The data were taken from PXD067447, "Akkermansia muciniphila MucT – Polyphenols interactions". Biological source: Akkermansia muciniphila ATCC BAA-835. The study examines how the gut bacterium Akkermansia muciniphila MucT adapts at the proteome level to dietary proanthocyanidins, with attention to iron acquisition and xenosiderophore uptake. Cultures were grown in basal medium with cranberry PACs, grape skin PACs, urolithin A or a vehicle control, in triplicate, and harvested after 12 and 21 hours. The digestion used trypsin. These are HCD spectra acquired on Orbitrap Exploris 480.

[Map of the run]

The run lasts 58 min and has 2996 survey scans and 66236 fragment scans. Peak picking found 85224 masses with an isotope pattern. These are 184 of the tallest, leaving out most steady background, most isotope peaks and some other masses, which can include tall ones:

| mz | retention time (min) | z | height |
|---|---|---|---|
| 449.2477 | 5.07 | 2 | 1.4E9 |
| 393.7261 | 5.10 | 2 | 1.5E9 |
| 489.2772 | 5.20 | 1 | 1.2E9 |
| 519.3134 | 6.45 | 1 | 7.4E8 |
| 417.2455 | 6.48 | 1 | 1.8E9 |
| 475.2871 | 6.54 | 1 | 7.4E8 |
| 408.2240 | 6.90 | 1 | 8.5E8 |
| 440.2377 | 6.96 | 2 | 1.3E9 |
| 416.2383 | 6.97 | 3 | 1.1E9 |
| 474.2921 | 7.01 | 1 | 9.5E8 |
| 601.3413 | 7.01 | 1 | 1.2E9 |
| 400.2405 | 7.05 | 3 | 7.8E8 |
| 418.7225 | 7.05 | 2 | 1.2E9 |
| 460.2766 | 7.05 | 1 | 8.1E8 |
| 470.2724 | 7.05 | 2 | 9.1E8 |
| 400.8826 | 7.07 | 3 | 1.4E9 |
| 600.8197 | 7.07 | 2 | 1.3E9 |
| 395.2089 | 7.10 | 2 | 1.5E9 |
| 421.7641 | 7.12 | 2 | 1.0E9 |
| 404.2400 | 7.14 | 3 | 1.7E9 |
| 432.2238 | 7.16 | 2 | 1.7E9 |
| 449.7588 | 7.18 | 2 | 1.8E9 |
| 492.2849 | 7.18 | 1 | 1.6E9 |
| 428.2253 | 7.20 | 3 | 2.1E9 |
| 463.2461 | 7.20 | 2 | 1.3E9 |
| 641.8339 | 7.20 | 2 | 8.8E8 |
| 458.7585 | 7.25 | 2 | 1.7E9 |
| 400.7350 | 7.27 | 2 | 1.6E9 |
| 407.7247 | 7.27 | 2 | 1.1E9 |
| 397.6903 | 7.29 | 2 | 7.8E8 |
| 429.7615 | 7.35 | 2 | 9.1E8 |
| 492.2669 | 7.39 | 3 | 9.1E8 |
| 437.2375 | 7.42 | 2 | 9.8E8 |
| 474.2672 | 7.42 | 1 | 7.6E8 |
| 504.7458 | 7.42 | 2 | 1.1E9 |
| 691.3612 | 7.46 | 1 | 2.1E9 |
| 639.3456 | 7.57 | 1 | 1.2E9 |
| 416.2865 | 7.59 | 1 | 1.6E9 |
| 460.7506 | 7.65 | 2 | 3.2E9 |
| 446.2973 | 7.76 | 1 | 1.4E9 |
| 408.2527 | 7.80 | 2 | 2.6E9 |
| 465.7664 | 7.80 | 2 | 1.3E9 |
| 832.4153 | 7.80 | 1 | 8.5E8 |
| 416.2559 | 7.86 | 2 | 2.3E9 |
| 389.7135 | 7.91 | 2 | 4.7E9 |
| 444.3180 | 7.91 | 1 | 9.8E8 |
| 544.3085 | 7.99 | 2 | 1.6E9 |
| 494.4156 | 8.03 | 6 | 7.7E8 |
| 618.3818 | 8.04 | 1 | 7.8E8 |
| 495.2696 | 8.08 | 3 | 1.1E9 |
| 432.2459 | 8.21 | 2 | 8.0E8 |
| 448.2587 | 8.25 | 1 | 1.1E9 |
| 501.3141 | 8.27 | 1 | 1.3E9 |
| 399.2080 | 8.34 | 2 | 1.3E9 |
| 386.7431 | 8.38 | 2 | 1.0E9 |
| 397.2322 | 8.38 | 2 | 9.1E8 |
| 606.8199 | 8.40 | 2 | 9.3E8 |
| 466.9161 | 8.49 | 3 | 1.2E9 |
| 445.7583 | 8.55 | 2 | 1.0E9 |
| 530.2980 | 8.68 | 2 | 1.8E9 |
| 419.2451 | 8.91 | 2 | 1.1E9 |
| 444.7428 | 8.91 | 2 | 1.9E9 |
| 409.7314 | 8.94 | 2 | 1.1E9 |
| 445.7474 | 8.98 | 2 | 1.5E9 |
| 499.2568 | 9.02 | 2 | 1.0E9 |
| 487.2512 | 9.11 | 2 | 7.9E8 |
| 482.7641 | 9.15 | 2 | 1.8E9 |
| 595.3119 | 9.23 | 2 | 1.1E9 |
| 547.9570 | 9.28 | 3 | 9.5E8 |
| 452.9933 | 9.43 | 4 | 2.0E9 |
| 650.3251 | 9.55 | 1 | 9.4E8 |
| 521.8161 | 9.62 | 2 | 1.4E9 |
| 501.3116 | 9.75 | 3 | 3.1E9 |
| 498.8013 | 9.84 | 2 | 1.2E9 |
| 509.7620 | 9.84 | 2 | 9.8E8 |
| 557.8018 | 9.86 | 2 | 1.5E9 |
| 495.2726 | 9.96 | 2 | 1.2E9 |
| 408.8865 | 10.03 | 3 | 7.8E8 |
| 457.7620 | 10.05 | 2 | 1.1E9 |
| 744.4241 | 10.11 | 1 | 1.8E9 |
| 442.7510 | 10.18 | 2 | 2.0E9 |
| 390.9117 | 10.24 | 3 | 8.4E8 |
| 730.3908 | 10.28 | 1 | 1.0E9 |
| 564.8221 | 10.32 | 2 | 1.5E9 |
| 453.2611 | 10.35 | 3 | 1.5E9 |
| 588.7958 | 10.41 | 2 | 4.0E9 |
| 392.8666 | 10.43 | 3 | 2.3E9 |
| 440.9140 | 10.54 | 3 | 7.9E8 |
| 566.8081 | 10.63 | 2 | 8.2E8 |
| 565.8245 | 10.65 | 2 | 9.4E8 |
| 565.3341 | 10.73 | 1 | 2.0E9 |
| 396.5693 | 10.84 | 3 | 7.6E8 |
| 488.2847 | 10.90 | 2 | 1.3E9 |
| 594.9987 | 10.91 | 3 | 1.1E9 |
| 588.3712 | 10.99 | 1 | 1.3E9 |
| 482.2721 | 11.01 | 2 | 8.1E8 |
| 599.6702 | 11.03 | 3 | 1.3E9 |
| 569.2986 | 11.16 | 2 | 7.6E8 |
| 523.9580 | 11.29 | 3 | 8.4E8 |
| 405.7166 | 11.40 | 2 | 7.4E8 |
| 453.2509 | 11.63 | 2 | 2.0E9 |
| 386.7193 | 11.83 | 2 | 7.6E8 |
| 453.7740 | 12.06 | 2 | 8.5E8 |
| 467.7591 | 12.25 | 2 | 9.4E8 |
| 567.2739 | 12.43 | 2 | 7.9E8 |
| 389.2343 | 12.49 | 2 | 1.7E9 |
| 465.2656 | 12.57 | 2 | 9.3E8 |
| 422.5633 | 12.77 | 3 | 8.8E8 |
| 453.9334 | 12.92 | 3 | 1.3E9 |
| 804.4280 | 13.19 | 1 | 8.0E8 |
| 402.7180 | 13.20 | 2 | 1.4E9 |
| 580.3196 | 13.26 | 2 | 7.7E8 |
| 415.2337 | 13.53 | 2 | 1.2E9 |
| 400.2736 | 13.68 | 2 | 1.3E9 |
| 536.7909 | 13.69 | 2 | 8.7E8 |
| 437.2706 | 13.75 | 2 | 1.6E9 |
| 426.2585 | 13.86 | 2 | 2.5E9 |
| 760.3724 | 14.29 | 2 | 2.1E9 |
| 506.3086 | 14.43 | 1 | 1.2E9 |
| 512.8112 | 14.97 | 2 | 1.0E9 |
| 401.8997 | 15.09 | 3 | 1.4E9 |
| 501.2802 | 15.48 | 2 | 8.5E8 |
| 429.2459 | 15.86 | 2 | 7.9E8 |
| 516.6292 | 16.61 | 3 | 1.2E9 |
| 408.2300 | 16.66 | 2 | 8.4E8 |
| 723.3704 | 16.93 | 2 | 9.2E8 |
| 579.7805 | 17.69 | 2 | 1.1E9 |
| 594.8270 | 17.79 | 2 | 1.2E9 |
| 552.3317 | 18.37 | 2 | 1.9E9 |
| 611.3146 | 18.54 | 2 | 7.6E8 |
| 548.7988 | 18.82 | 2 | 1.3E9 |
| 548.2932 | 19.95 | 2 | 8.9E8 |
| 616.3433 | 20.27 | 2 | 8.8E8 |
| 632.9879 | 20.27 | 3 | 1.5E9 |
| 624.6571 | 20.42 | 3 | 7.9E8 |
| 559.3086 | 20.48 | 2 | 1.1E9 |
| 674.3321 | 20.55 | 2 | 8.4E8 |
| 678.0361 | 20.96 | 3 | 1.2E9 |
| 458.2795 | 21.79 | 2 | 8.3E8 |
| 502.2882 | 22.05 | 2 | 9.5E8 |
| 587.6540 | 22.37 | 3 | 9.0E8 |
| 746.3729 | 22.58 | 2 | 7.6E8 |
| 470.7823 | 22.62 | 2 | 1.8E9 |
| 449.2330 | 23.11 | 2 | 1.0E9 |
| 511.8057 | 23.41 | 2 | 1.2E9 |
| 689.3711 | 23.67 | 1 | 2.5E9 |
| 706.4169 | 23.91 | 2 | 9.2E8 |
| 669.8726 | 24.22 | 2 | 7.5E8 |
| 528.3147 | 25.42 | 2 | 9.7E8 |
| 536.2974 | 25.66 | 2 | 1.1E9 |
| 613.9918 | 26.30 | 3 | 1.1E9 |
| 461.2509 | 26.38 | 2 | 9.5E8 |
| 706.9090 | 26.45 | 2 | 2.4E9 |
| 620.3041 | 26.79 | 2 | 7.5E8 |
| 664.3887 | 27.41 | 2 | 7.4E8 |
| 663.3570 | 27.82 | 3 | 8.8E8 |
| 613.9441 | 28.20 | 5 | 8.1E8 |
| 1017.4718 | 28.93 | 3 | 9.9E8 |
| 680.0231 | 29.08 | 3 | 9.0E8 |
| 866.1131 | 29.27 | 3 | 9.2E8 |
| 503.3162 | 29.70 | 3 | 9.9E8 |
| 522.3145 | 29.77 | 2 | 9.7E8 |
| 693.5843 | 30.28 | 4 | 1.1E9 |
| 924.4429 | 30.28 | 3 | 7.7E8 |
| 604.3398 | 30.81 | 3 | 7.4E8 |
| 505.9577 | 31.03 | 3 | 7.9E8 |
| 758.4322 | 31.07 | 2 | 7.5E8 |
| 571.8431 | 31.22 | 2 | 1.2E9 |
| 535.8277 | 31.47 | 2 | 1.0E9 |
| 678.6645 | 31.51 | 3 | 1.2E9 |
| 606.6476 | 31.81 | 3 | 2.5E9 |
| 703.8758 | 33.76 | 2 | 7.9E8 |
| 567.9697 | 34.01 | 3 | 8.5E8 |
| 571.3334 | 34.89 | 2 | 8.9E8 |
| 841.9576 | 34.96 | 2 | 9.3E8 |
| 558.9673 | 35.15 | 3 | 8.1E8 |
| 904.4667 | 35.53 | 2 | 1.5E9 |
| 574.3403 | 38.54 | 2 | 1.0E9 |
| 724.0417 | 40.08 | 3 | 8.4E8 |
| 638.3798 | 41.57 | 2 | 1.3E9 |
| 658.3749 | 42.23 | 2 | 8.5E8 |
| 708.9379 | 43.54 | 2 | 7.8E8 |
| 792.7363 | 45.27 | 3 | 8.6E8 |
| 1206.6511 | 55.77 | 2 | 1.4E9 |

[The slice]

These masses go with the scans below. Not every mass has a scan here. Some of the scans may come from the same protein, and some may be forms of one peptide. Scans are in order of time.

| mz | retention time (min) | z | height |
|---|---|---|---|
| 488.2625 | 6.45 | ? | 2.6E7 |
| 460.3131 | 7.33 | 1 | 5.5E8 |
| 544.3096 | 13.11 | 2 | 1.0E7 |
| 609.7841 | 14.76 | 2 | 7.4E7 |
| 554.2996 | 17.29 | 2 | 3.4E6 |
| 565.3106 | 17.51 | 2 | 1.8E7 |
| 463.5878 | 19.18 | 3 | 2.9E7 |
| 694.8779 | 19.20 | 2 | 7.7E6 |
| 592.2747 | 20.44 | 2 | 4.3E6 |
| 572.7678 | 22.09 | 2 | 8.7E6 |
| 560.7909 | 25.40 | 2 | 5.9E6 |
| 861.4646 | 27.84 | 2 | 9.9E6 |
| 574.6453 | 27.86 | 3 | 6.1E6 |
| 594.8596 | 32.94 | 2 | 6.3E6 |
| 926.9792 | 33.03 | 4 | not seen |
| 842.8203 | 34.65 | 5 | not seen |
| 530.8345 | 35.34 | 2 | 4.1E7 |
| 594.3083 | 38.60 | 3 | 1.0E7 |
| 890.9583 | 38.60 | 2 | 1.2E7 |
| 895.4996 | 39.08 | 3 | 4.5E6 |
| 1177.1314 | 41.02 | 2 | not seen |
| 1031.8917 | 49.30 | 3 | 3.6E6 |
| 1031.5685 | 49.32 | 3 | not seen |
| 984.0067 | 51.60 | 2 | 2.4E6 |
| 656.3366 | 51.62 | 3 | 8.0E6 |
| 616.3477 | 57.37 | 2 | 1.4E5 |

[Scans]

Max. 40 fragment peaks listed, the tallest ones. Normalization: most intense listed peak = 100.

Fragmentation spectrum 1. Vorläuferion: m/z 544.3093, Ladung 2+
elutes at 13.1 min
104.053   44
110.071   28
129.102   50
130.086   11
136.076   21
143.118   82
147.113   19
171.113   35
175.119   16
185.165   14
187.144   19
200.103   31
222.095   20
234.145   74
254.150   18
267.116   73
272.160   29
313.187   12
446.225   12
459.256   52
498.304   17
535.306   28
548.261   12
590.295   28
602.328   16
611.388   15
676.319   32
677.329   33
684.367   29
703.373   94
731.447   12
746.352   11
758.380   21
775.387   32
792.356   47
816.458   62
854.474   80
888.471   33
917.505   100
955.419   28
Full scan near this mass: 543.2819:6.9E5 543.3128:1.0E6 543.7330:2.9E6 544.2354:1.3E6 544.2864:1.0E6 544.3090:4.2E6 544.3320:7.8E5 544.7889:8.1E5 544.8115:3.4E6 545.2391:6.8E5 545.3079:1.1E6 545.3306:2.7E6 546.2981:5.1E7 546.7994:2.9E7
Assignment: GLTITRPDSK
Est. probability: 99%
From: non-specific protein-tyrosine kinase (Amuc_2078, B2UPB6)
Fragment ions: y1-H2O at 129.10, y1-NH3 at 130.09, a2 at 143.12, y1 at 147.11, b2 at 171.11, y2 at 234.15, b3-H2O at 254.15, b3 at 272.16, b6-NH3++ at 313.19, y4 at 446.23, y8++ at 459.26, parent-H2O++ at 535.31, y5 at 602.33, y6 at 703.37, y7 at 816.46, b8 at 854.47, y8 at 917.51

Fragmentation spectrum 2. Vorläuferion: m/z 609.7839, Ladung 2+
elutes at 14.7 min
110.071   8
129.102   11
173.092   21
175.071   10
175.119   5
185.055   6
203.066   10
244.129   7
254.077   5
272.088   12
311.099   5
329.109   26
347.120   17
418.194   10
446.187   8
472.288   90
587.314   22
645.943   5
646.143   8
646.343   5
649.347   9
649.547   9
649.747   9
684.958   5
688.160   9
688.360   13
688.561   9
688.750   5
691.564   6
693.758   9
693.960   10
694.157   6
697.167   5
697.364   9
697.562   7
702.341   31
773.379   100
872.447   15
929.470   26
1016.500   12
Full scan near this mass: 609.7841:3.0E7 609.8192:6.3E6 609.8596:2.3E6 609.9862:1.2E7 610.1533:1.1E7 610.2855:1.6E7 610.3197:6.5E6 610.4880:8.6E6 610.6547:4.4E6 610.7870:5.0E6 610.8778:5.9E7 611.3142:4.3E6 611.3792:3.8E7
Assignment: ENGVELSDEAR
Est. probability: 40%
Also possible: something unlisted 60%
From: P-type Zn(2+) transporter (Amuc_1839, B2UN45), if the peptide is right
Fragment ions: y1 at 175.12

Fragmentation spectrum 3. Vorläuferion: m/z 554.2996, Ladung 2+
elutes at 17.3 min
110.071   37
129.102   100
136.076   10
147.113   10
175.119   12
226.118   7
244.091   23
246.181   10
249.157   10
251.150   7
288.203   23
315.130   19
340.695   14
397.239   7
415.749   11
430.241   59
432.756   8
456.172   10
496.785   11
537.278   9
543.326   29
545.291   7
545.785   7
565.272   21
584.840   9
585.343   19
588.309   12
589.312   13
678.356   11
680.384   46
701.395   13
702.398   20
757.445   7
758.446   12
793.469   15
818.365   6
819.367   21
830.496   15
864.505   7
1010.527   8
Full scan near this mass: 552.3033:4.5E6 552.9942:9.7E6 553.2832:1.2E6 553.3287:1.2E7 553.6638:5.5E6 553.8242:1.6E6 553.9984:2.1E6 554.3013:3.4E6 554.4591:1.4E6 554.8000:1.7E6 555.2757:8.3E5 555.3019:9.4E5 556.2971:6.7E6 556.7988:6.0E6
Assignment: DGAALHIPASR
Est. probability: 99%
From: DUF58 domain-containing protein (Amuc_2120, B2UPQ1)
Fragment ions: imm(H) at 110.07, y1 at 175.12, b3 at 244.09, int LH at 251.15, b4 at 315.13, y6++ at 340.70, y7++ at 397.24, y4 at 430.24, y8++ at 432.76, y10++ at 496.79, a6 at 537.28, y5 at 543.33, parent-H2O++ at 545.29, parent-NH3++ at 545.79, b6 at 565.27, b7 at 678.36, y6 at 680.38, y7 at 793.47, y8 at 864.51

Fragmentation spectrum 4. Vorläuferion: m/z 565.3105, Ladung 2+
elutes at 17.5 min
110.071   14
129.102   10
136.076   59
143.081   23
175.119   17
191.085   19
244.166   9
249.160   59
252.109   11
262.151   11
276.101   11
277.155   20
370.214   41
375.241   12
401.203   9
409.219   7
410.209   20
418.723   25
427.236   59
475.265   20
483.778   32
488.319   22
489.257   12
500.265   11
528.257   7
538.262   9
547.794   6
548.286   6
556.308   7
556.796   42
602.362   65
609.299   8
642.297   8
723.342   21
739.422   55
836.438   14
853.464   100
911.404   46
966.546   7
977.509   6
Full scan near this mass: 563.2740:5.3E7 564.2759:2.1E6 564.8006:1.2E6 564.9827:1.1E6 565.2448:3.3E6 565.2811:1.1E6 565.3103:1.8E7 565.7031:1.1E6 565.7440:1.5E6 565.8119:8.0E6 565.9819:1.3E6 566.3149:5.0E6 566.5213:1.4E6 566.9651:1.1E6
Assignment: YLNHNLLSR
Est. probability: 99%
From: DUF58 domain-containing protein (Amuc_2120, B2UPQ1)
Fragment ions: imm(H) at 110.07, imm(Y) at 136.08, y1 at 175.12, a2 at 249.16, int NH at 252.11, y2 at 262.15, b2 at 277.16, y6++ at 370.21, y7-NH3++ at 418.72, y7++ at 427.24, y8-NH3++ at 475.27, y8++ at 483.78, y4 at 488.32, a4 at 500.27, b4 at 528.26, parent-H2O++ at 556.31, parent-NH3++ at 556.80, y5 at 602.36, b5 at 642.30, y6 at 739.42, y7-NH3 at 836.44, y7 at 853.46, y8 at 966.55
Probable co-eluting peptide: SMGMNAEAYR (2+, m/z 565.24): b3 at 276.10, y3 at 409.22, y4 at 538.26, y5 at 609.30, y6 at 723.34, y8 at 911.40

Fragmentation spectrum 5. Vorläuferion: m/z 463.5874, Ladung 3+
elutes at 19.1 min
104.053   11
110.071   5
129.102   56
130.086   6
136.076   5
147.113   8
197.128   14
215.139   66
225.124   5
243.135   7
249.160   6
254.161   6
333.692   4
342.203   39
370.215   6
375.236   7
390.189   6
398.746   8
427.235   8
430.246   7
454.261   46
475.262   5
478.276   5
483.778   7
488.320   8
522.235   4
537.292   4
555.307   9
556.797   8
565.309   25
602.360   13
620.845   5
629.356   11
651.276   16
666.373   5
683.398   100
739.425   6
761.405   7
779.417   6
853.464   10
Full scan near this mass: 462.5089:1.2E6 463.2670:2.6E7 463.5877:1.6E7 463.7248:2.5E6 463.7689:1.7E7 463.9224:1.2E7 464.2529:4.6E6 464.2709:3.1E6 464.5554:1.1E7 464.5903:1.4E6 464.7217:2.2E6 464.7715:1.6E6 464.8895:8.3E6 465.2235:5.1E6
Compared with scan 4, this peptide measures about 259.13 Da heavier. Recurring here: that scan's y4, y5, y6, y6++, y7, y7++ and y8++.
Assignment: MKYLNHNLLSR
Est. probability: 99%
From: DUF58 domain-containing protein (Amuc_2120, B2UPQ1)
Fragment ions: imm(M) at 104.05, imm(H) at 110.07, imm(Y) at 136.08, y6++ at 370.22, y3 at 375.24, y7++ at 427.24, y8-NH3++ at 475.26, int HNLL at 478.28, y8++ at 483.78, y4 at 488.32, y9-NH3++ at 556.80, y9++ at 565.31, y5 at 602.36, y10-NH3++ at 620.85, y10++ at 629.36, y6 at 739.43, y7 at 853.46

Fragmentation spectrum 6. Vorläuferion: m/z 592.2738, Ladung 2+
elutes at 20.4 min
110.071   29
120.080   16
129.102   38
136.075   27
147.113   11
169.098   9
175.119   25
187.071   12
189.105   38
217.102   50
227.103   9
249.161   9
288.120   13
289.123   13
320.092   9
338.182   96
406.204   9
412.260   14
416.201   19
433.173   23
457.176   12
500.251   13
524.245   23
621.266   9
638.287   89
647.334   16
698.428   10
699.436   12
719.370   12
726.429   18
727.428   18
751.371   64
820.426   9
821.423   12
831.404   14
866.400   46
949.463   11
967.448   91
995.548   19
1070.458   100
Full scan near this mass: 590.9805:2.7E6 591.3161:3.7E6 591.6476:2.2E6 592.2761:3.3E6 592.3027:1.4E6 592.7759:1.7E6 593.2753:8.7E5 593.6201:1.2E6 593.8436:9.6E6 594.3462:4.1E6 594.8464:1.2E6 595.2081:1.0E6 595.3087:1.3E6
Assignment: ICTDINADYR
Est. probability: 99%
From: DUF58 domain-containing protein (Amuc_2120, B2UPQ1)
Fragment ions: imm(Y) at 136.08, y1 at 175.12, int AD at 187.07, a2 at 189.11, b2 at 217.10, int CTD at 320.09, y2 at 338.18, b4 at 433.17, y4 at 524.25, y5-NH3 at 621.27, y5 at 638.29, y6 at 751.37, y7 at 866.40, y8 at 967.45, y9 at 1070.46

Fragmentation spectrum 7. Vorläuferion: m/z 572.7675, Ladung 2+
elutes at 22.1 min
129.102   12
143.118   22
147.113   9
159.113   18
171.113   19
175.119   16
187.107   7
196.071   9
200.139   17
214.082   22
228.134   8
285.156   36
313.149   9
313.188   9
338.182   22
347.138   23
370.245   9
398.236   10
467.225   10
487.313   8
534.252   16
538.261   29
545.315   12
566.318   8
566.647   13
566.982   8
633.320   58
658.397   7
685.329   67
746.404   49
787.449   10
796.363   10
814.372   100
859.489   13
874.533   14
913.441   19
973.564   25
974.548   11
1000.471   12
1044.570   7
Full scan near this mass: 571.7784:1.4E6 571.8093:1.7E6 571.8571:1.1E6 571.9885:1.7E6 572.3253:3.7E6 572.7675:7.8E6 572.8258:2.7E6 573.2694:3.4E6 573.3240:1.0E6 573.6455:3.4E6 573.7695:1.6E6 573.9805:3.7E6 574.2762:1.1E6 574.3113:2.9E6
Assignment: GSSVEFAEYR
Est. probability: 99%
From: DUF58 domain-containing protein (Amuc_2120, B2UPQ1)
Fragment ions: int SV-CO at 159.11, y1 at 175.12, int SV at 187.11, b3-H2O at 214.08, b4-H2O at 313.15, y2 at 338.18, y3 at 467.23, y4 at 538.26, y5 at 685.33, y6-H2O at 796.36, y6 at 814.37, y7 at 913.44, y8 at 1000.47
Probable co-eluting peptide: VANLIVTEER (2+, m/z 572.32): b2 at 171.11, b3 at 285.16, y4 at 534.25, y5 at 633.32, y6 at 746.40, y7 at 859.49, y9 at 1044.57

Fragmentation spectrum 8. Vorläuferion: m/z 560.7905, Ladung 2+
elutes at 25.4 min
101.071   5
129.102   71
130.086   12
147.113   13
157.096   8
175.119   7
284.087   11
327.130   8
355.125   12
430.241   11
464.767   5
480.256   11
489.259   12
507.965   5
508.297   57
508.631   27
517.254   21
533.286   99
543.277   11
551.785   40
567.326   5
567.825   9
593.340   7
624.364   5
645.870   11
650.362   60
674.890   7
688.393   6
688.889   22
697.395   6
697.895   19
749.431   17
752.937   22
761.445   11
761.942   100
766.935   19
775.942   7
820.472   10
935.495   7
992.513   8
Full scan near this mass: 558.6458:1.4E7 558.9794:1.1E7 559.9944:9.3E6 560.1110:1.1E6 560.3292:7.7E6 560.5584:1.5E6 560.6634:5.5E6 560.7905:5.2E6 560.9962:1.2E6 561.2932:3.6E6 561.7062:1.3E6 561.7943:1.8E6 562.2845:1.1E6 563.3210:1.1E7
Assignment: QGDAVGLSFAR
Est. probability: 99%
From: DUF58 domain-containing protein (Amuc_2120, B2UPQ1)
Fragment ions: a1 at 101.07, y1 at 175.12, b3-NH3 at 284.09, b4-NH3 at 355.13, y4 at 480.26, parent-H2O++ at 551.79, y5 at 593.34, y6 at 650.36, y7 at 749.43, y8 at 820.47, y9 at 935.50, y10 at 992.51

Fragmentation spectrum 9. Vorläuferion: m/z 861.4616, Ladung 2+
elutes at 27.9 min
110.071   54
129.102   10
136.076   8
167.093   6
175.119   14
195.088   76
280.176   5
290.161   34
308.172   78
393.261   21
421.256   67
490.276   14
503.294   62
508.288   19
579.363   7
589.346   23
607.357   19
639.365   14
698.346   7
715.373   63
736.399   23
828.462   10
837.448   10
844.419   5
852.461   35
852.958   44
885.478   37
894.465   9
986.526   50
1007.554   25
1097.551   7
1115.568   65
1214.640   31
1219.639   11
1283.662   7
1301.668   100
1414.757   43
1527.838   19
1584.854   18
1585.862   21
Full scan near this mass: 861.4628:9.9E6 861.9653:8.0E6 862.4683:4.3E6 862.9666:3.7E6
Assignment: HGLISVETGLPDSGIAR
Est. probability: 99%
From: non-specific protein-tyrosine kinase (Amuc_2078, B2UPB6)
Fragment ions: imm(H) at 110.07, a2 at 167.09, y1 at 175.12, b2 at 195.09, a3 at 280.18, b3-H2O at 290.16, b3 at 308.17, a4 at 393.26, b4 at 421.26, b5-H2O at 490.28, y5 at 503.29, b5 at 508.29, a6 at 579.36, b6-H2O at 589.35, b6 at 607.36, y7-NH3 at 698.35, y7 at 715.37, b7 at 736.40, y8 at 828.46, b8 at 837.45, parent-H2O++ at 852.46, parent-NH3++ at 852.96, y9 at 885.48, b9 at 894.47, y10 at 986.53, b10 at 1007.55, y11-H2O at 1097.55, y11 at 1115.57, y12 at 1214.64, b12 at 1219.64, y13-H2O at 1283.66, y13 at 1301.67, y14 at 1414.76, y15 at 1527.84, y16 at 1584.85, y16 isotope at 1585.86

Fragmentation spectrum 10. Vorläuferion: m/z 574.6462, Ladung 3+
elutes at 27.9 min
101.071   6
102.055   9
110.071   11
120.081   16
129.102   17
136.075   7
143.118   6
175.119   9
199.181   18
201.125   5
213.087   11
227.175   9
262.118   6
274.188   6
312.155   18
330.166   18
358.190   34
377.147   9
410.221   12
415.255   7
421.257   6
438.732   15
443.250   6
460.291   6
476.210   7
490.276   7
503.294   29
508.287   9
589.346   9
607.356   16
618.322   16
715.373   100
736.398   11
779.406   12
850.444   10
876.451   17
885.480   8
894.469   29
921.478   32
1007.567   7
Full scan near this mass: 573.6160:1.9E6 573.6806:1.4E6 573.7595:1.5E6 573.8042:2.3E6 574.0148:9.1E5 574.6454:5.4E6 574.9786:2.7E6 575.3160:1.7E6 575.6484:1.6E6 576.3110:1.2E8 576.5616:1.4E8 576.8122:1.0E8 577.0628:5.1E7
The same neutral mass as scan 9, in a different charge state and at about the same time. The peaks in common include scan 9's b6, b7, b9, b10, y1, y5, y7 and y9.
Assignment: HGLISVETGLPDSGIAR
Est. probability: 99%
From: non-specific protein-tyrosine kinase (Amuc_2078, B2UPB6)
Fragment ions: imm(E) at 102.06, imm(H) at 110.07, y1 at 175.12, int LI-CO at 199.18, int IS at 201.13, int PD at 213.09, int LI at 227.18, int VET-H2O at 312.16, int VET at 330.17, y7++ at 358.19, b8-H2O++ at 410.22, b4 at 421.26, b9-H2O++ at 438.73, y9++ at 443.25, b5-H2O at 490.28, y5 at 503.29, b5 at 508.29, b6-H2O at 589.35, b6 at 607.36, y6 at 618.32, y7 at 715.37, b7 at 736.40, b9-H2O at 876.45, y9 at 885.48, b9 at 894.47, b10 at 1007.57

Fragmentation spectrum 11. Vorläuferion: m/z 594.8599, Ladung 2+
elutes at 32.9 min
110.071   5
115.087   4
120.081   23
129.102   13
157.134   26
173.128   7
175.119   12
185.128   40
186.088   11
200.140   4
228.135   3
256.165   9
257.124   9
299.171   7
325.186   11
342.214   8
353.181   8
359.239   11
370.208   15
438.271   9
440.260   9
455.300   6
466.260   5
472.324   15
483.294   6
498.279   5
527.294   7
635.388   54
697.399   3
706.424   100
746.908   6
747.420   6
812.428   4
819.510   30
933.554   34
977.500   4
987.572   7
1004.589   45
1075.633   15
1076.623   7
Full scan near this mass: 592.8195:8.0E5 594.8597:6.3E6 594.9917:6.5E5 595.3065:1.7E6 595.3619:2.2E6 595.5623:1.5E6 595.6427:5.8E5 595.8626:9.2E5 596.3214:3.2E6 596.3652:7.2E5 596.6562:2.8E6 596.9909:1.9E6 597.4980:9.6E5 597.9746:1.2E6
Assignment: LAANLAYIAIR
Est. probability: 99%
From: DUF58 domain-containing protein (Amuc_2120, B2UPQ1)
Fragment ions: a2 at 157.13, y1 at 175.12, b2 at 185.13, int AN at 186.09, int NL-CO at 200.14, int NL at 228.14, b3 at 256.17, int AAN at 257.12, int ANL at 299.17, y3-NH3 at 342.21, b4-NH3 at 353.18, y3 at 359.24, b4 at 370.21, y4-NH3 at 455.30, y4 at 472.32, b5 at 483.29, y5 at 635.39, y6 at 706.42, y7 at 819.51, y8 at 933.55, y9 at 1004.59, y10 at 1075.63
Probable co-eluting peptide: M[Oxidation]FEDNKLLGNFKLDGISPAPR (4+, m/z 595.31): y4 at 440.26, y5 at 527.29, y7 at 697.40, y8 at 812.43

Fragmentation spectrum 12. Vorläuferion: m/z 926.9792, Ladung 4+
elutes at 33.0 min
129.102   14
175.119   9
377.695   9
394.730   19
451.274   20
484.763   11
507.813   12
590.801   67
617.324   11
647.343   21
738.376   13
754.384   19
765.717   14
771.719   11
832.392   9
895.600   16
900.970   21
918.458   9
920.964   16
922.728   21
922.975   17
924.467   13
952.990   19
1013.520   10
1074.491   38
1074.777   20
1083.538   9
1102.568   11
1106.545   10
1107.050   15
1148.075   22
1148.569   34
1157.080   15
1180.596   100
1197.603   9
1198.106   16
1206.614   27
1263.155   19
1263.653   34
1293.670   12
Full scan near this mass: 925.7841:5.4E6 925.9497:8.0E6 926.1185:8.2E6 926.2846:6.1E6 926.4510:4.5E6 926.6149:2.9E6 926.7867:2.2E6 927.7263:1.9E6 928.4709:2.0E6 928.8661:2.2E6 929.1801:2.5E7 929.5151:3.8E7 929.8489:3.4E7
Assignment: RPAHLNVLISQMDTHSPQGETVLPDTLHELAER
Est. probability: 90%
From: DUF58 domain-containing protein (Amuc_2120, B2UPQ1)
Fragment ions: y1 at 175.12, y6++ at 377.70, b7++ at 394.73, b8++ at 451.27, y8++ at 484.76, b9++ at 507.81, y10++ at 590.80, y5 at 617.32, y11++ at 647.34, y6 at 754.38, b21+++ at 771.72, b16++ at 900.97, parent-NH3++++ at 922.73, parent-NH3++++ isotope at 922.98, y17++ at 952.99, b18++ at 1013.52, y9 at 1083.54, b20++ at 1106.55, y20-NH3++ at 1107.05, b21-H2O++ at 1148.08, b21-NH3++ at 1148.57, b21++ at 1157.08, y10 at 1180.60, b22-H2O++ at 1197.60, b22-NH3++ at 1198.11, b22++ at 1206.61, b23++ at 1263.16, b23++ isotope at 1263.65, y11 at 1293.67

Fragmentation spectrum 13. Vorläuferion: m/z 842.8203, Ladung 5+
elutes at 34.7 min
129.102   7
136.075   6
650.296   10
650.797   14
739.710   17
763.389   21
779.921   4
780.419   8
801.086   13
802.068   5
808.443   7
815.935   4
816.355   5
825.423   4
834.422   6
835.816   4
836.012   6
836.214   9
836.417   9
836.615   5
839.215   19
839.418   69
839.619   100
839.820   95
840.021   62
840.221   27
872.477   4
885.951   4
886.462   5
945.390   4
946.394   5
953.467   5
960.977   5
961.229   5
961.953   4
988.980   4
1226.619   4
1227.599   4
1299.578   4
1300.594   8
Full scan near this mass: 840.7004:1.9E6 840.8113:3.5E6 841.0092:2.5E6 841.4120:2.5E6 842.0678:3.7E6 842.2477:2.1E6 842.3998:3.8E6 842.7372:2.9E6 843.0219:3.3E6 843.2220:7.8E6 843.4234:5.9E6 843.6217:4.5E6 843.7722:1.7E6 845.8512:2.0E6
Assignment: QIEHYNEAYLEYQKIAGSAGSQNPIAVSLRDRMNSTR
Est. probability: 60%
Also possible: something unlisted 40%
From: non-specific protein-tyrosine kinase (Amuc_2078, B2UPB6), if the peptide is right
Fragment ions: imm(Y) at 136.08, y21+++ at 739.71, y22+++ at 763.39, y23+++ at 801.09, y14++ at 808.44, parent-H2O^5 at 839.22, parent-NH3^5 at 839.42, parent-NH3^5 isotope at 839.62, parent-NH3^5 2nd isotope at 839.82, parent-NH3^5 3rd isotope at 840.02, y25+++ at 886.46, b15-NH3++ at 953.47, b15++ at 961.95, b16-NH3++ at 988.98

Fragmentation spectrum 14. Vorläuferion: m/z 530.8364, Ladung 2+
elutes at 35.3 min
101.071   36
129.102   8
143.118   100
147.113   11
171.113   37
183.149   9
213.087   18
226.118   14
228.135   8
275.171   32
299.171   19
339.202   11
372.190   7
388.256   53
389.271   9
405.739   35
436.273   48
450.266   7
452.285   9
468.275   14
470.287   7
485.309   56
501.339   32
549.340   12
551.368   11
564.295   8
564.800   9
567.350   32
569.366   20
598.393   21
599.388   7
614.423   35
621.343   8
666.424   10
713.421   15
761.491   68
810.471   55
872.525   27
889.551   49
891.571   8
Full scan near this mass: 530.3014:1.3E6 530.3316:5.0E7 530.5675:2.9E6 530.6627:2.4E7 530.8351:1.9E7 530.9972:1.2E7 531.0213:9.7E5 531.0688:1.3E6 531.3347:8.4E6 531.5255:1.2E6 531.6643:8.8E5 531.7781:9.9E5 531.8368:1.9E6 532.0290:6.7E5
Assignment: AVQFLILGAK isolated at M+1
Est. probability: 90%
From: ATPase associated with various cellular activities AAA_3 (Amuc_2119, B2UPQ0)
Fragment ions: imm(Q) at 101.07, y1-H2O at 129.10, a2 at 143.12, y1 at 147.11, b2 at 171.11, int VQ at 228.14, y3 at 275.17, b3 at 299.17, y4 at 388.26, y5 at 501.34, y6 at 614.42, y7 at 761.49, y8-NH3 at 872.53, y8 at 889.55
Probable co-eluting peptide: EKIVVPIPDIPQLK (3+, m/z 530.33): y4 at 485.31, b5 at 569.37, y5 at 598.39, y6 at 713.42, y7 at 810.47

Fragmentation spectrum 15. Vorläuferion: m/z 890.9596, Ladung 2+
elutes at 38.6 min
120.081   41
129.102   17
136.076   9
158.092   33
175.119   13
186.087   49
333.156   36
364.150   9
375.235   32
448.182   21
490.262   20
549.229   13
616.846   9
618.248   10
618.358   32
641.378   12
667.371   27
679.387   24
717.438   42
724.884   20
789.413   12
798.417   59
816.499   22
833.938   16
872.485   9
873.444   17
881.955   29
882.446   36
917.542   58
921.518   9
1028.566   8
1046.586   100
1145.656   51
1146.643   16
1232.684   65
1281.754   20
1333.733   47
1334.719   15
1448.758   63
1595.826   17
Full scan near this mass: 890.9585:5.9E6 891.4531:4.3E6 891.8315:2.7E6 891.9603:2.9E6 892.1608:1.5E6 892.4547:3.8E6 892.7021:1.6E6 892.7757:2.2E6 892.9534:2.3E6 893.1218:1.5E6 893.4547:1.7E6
Assignment: NAFDTSVETVVKDSLR
Est. probability: 99%
From: Short-chain dehydrogenase/reductase SDR (Amuc_0363, B2UMZ6)
Fragment ions: imm(F) at 120.08, a2 at 158.09, y1 at 175.12, b2 at 186.09, b3 at 333.16, int FDT at 364.15, y3 at 375.24, b4 at 448.18, y4 at 490.26, b5 at 549.23, y11++ at 616.85, b6-H2O at 618.25, y5 at 618.36, y12++ at 667.37, y13++ at 724.88, y14-H2O++ at 789.41, y14++ at 798.42, y7 at 816.50, y15++ at 833.94, parent-H2O++ at 881.96, parent-NH3++ at 882.45, y8 at 917.54, y9-H2O at 1028.57, y9 at 1046.59, y10 at 1145.66, y11 at 1232.68, y12 at 1333.73, y13 at 1448.76, y14 at 1595.83

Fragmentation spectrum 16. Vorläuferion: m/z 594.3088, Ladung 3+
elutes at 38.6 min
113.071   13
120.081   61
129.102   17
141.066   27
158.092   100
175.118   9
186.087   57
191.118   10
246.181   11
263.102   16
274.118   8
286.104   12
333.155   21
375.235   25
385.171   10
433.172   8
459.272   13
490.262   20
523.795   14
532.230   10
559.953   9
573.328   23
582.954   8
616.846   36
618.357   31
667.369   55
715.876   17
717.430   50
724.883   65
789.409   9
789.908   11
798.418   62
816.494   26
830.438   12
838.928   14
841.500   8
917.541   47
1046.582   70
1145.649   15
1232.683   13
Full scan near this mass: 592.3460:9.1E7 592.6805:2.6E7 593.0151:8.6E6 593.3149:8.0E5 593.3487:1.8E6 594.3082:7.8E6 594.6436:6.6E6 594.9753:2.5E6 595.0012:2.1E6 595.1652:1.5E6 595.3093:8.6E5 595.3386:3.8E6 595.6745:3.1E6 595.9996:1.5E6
The same neutral mass as scan 15, in a different charge state and at about the same time. The peaks in common include scan 15's y8, y9, y10, y11, y11++, y12++, y13++ and y14++.
Assignment: NAFDTSVETVVKDSLR
Est. probability: 99%
From: Short-chain dehydrogenase/reductase SDR (Amuc_0363, B2UMZ6)
Fragment ions: imm(F) at 120.08, a2 at 158.09, y1 at 175.12, b2 at 186.09, int FD at 263.10, b3 at 333.16, y3 at 375.24, y8++ at 459.27, y4 at 490.26, y9++ at 523.80, y10++ at 573.33, y11++ at 616.85, y5 at 618.36, y12++ at 667.37, y13-H2O++ at 715.88, y6 at 717.43, y13++ at 724.88, y14-H2O++ at 789.41, y14-NH3++ at 789.91, y14++ at 798.42, y7 at 816.49, y8 at 917.54, y9 at 1046.58, y10 at 1145.65, y11 at 1232.68

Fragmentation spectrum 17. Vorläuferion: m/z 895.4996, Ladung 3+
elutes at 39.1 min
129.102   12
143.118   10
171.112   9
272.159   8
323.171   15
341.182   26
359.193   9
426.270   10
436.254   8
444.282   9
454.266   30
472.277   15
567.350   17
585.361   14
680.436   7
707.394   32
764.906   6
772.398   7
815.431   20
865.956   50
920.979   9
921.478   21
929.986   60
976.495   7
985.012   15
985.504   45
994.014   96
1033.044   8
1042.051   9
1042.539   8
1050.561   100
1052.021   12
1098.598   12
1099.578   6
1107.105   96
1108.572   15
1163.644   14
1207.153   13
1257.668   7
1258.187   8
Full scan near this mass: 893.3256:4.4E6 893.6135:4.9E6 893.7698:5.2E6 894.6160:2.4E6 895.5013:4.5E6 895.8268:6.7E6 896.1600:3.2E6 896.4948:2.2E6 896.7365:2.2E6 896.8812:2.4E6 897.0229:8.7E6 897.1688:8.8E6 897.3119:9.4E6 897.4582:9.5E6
Assignment: GLTSILLQQTTDTTGIIRPLGENSR
Est. probability: 90%
From: non-specific protein-tyrosine kinase (Amuc_2078, B2UPB6)
Fragment ions: a2 at 143.12, b2 at 171.11, b3 at 272.16, b4-H2O at 341.18, b4 at 359.19, a5 at 444.28, b5-H2O at 454.27, b5 at 472.28, b6-H2O at 567.35, b6 at 585.36, b7-H2O at 680.44, y13++ at 707.39, y14++ at 764.91, y7 at 772.40, y15++ at 815.43, y16++ at 865.96, y17-H2O++ at 920.98, y17-NH3++ at 921.48, y17++ at 929.99, y18-H2O++ at 985.01, y18-NH3++ at 985.50, y18++ at 994.01, y19-NH3++ at 1042.05, y19++ at 1050.56, y20-NH3++ at 1098.60, y20++ at 1107.11, y21++ at 1163.64, y22++ at 1207.15, y23++ at 1257.67

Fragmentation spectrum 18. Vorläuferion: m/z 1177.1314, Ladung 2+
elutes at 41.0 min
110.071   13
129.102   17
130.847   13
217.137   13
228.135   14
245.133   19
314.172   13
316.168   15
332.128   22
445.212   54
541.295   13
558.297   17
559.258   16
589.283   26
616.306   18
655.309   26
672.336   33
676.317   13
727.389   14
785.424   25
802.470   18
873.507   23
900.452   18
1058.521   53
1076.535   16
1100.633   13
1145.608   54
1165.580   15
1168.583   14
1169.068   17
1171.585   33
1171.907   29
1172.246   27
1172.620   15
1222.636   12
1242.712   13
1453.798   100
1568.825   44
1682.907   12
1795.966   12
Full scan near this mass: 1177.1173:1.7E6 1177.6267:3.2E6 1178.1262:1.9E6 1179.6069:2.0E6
Assignment: IMAELNIDPNAANLANESLVLK
Est. probability: 99%
From: non-specific protein-tyrosine kinase (Amuc_2078, B2UPB6)
Fragment ions: y1-H2O at 129.10, a2 at 217.14, int LN at 228.14, b2 at 245.13, int AEL at 314.17, b3 at 316.17, int MAE at 332.13, b4 at 445.21, b5 at 558.30, b6-NH3 at 655.31, b6 at 672.34, b7 at 785.42, y7 at 802.47, y8 at 873.51, b8 at 900.45, y10 at 1100.63, y12 at 1242.71, y14 at 1453.80, y15 at 1568.83, y17 at 1795.97

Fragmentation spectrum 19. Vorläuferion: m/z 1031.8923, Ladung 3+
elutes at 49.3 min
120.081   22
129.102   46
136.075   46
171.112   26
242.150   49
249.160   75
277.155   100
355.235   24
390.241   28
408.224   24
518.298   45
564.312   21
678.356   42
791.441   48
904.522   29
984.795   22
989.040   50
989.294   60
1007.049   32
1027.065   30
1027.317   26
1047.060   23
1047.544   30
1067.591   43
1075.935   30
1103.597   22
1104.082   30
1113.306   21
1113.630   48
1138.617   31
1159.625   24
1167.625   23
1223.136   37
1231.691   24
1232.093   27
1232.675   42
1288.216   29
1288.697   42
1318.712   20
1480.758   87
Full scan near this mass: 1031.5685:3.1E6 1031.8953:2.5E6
Assignment: YLLQIQQLADQGKLPNMAYIINGVNFK isolated at M+1
Est. probability: 80%
Also possible: YLLQIQ[Deamidated]QLADQGKLPNMAYIINGVNFK 10%; YLLQIQQLADQ[Deamidated]GKLPNMAYIINGVNFK 5%
Deamidation and a 13C precursor both add about 1 Da.
From: non-specific protein-tyrosine kinase (Amuc_2078, B2UPB6)
Fragment ions for the first candidate: imm(F) at 120.08, y1-H2O at 129.10, imm(Y) at 136.08, int LQ at 242.15, a2 at 249.16, b2 at 277.16, int LLQ at 355.24, b3 at 390.24, y3 at 408.22, b4 at 518.30, y5 at 564.31, y6 at 678.36, y7 at 791.44, y8 at 904.52, y19++ at 1047.06, y9 at 1067.59, y20++ at 1103.60, y10 at 1138.62, y21++ at 1167.63, y22-NH3++ at 1223.14, y13 at 1480.76

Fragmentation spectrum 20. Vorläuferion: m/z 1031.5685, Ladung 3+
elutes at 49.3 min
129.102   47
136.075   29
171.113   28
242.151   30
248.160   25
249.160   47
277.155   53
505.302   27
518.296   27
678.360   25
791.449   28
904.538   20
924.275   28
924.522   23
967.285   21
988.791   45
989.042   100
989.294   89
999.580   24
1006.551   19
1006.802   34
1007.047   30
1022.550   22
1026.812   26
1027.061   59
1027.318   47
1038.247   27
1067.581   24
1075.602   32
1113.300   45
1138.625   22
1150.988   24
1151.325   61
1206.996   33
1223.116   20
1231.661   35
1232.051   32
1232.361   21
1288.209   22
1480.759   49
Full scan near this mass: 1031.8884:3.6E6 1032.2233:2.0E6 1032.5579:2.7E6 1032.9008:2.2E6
Assignment: YLLQIQQLADQGKLPNMAYIINGVNFK
Est. probability: 90%
From: non-specific protein-tyrosine kinase (Amuc_2078, B2UPB6)
Fragment ions: y1-H2O at 129.10, imm(Y) at 136.08, a2 at 249.16, b2 at 277.16, b4 at 518.30, y6 at 678.36, y7 at 791.45, y8 at 904.54, y9 at 1067.58, y10 at 1138.63, y22-NH3++ at 1223.12, y22++ at 1231.66, y23++ at 1288.21, y13 at 1480.76

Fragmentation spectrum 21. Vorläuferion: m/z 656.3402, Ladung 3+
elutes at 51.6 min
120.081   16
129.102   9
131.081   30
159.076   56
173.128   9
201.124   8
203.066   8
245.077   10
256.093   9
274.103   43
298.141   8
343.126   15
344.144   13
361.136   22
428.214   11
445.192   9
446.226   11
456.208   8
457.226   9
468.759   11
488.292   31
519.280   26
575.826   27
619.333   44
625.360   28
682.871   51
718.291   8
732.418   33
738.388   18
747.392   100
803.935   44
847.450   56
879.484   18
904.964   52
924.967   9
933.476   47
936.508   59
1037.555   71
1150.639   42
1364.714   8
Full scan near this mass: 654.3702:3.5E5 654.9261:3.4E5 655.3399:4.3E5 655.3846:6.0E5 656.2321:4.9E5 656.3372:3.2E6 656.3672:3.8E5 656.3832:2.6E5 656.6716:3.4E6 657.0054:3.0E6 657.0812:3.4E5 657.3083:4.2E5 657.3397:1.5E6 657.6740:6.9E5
Assignment: TGDSLEDVLTGFLMGRQK
Est. probability: 90%
From: DUF58 domain-containing protein (Amuc_2120, B2UPQ1)
Fragment ions: imm(F) at 120.08, y1-H2O at 129.10, a2 at 131.08, b2 at 159.08, int SL-CO at 173.13, int SL at 201.12, int DS at 203.07, int ED at 245.08, b3-H2O at 256.09, b3 at 274.10, b4-H2O at 343.13, int EDV at 344.14, b4 at 361.14, int DSLE at 445.19, b5-H2O at 456.21, int LEDV at 457.23, y8++ at 468.76, y4 at 488.29, y9++ at 519.28, y10++ at 575.83, y5 at 619.33, y11++ at 625.36, y12++ at 682.87, b7 at 718.29, y6 at 732.42, y13-H2O++ at 738.39, y13++ at 747.39, y14++ at 803.94, y15++ at 847.45, y7 at 879.48, y16++ at 904.96, y17-NH3++ at 924.97, y17++ at 933.48, y8 at 936.51, y9 at 1037.56, y10 at 1150.64

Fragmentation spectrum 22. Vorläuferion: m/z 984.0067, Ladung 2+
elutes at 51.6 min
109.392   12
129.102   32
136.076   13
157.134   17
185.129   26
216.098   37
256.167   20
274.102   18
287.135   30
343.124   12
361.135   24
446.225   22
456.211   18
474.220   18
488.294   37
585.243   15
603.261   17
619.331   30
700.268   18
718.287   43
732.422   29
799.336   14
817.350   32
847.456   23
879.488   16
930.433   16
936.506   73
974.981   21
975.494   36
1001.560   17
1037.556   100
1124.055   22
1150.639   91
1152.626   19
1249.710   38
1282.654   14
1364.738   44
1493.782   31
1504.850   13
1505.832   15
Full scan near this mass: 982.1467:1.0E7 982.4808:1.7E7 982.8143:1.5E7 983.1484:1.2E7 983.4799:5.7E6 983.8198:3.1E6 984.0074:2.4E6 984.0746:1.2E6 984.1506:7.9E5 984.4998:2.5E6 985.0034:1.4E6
Same neutral mass as scan 21, in a different charge state and at about the same time. Shared peaks include scan 21's y4, y5, y6, y7, y8, y9, y10 and y15++.
Assignment: TGDSLEDVLTGFLMGRQK
Est. probability: 90%
From: DUF58 domain-containing protein (Amuc_2120, B2UPQ1)
Fragment ions: y1-H2O at 129.10, b3 at 274.10, b4-H2O at 343.12, b4 at 361.14, a5 at 446.23, b5-H2O at 456.21, b5 at 474.22, y4 at 488.29, b6 at 603.26, y5 at 619.33, b7 at 718.29, y6 at 732.42, b8 at 817.35, y15++ at 847.46, y7 at 879.49, b9 at 930.43, y8 at 936.51, parent-H2O++ at 974.98, parent-NH3++ at 975.49, y9 at 1037.56, y10 at 1150.64, y11 at 1249.71, y12 at 1364.74, y13 at 1493.78

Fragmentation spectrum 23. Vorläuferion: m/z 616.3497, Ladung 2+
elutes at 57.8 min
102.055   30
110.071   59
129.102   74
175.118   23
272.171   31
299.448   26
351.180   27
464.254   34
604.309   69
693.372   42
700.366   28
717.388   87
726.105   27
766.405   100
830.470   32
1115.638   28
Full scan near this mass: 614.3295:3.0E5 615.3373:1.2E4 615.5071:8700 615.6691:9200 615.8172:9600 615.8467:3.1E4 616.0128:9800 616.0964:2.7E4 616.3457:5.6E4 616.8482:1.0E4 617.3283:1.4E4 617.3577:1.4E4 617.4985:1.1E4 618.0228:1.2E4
Assignment: unknown

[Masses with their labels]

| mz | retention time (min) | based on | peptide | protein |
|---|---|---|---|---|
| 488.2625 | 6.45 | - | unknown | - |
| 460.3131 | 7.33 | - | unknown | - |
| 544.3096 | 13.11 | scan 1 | GLTITRPDSK | non-specific protein-tyrosine kinase (B2UPB6) |
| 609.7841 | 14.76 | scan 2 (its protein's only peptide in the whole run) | ENGVELSDEAR (only a guess) | P-type Zn(2+) transporter (B2UN45), if the peptide is right (rests on one peptide) |
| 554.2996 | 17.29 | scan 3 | DGAALHIPASR | DUF58 domain-containing protein (B2UPQ1) |
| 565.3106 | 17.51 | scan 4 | YLNHNLLSR | DUF58 domain-containing protein (B2UPQ1) |
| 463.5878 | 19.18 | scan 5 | MKYLNHNLLSR | DUF58 domain-containing protein (B2UPQ1) |
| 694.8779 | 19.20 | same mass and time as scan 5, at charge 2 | MKYLNHNLLSR | DUF58 domain-containing protein (B2UPQ1) |
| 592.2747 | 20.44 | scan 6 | ICTDINADYR | DUF58 domain-containing protein (B2UPQ1) |
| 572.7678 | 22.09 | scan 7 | GSSVEFAEYR | DUF58 domain-containing protein (B2UPQ1) |
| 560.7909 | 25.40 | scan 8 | QGDAVGLSFAR | DUF58 domain-containing protein (B2UPQ1) |
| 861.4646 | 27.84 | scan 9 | HGLISVETGLPDSGIAR | non-specific protein-tyrosine kinase (B2UPB6) |
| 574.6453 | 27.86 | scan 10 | HGLISVETGLPDSGIAR | non-specific protein-tyrosine kinase (B2UPB6) |
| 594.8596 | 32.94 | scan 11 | LAANLAYIAIR | DUF58 domain-containing protein (B2UPQ1) |
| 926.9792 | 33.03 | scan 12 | RPAHLNVLISQMDTHSPQGETVLPDTLHELAER | DUF58 domain-containing protein (B2UPQ1) |
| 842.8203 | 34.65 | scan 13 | QIEHYNEAYLEYQKIAGSAGSQNPIAVSLRDRMNSTR (uncertain) | non-specific protein-tyrosine kinase (B2UPB6), if the peptide is right |
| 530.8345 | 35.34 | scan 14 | AVQFLILGAK isolated at M+1 | ATPase associated with various cellular activities AAA_3 (B2UPQ0) |
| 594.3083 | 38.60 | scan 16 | NAFDTSVETVVKDSLR | Short-chain dehydrogenase/reductase SDR (B2UMZ6) |
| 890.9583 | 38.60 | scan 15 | NAFDTSVETVVKDSLR | Short-chain dehydrogenase/reductase SDR (B2UMZ6) |
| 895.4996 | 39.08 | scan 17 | GLTSILLQQTTDTTGIIRPLGENSR | non-specific protein-tyrosine kinase (B2UPB6) |
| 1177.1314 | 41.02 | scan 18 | IMAELNIDPNAANLANESLVLK | non-specific protein-tyrosine kinase (B2UPB6) |
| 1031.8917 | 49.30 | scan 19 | YLLQIQQLADQGKLPNMAYIINGVNFK isolated at M+1 (uncertain) | non-specific protein-tyrosine kinase (B2UPB6) |
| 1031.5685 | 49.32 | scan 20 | YLLQIQQLADQGKLPNMAYIINGVNFK | non-specific protein-tyrosine kinase (B2UPB6) |
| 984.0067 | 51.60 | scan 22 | TGDSLEDVLTGFLMGRQK | DUF58 domain-containing protein (B2UPQ1) |
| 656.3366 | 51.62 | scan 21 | TGDSLEDVLTGFLMGRQK | DUF58 domain-containing protein (B2UPQ1) |
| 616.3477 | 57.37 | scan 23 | unknown | - |

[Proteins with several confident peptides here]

- Scans 1, 9, 10, 17, 18, 19 and 20: 5 peptides of non-specific protein-tyrosine kinase (Amuc_2078, B2UPB6). These scans cover residues 80-101, 224-233, 353-369, 646-670 and 743-769 of its 800 residues. Scan 13 may belong here too.
- Scans 3, 4, 5, 6, 7, 8, 11, 12, 21 and 22: 9 peptides of DUF58 domain-containing protein (Amuc_2120, B2UPQ1). These scans cover residues 1-11, 37-46, 108-129, 133-176, 265-274 and 278-295 of its 300 residues.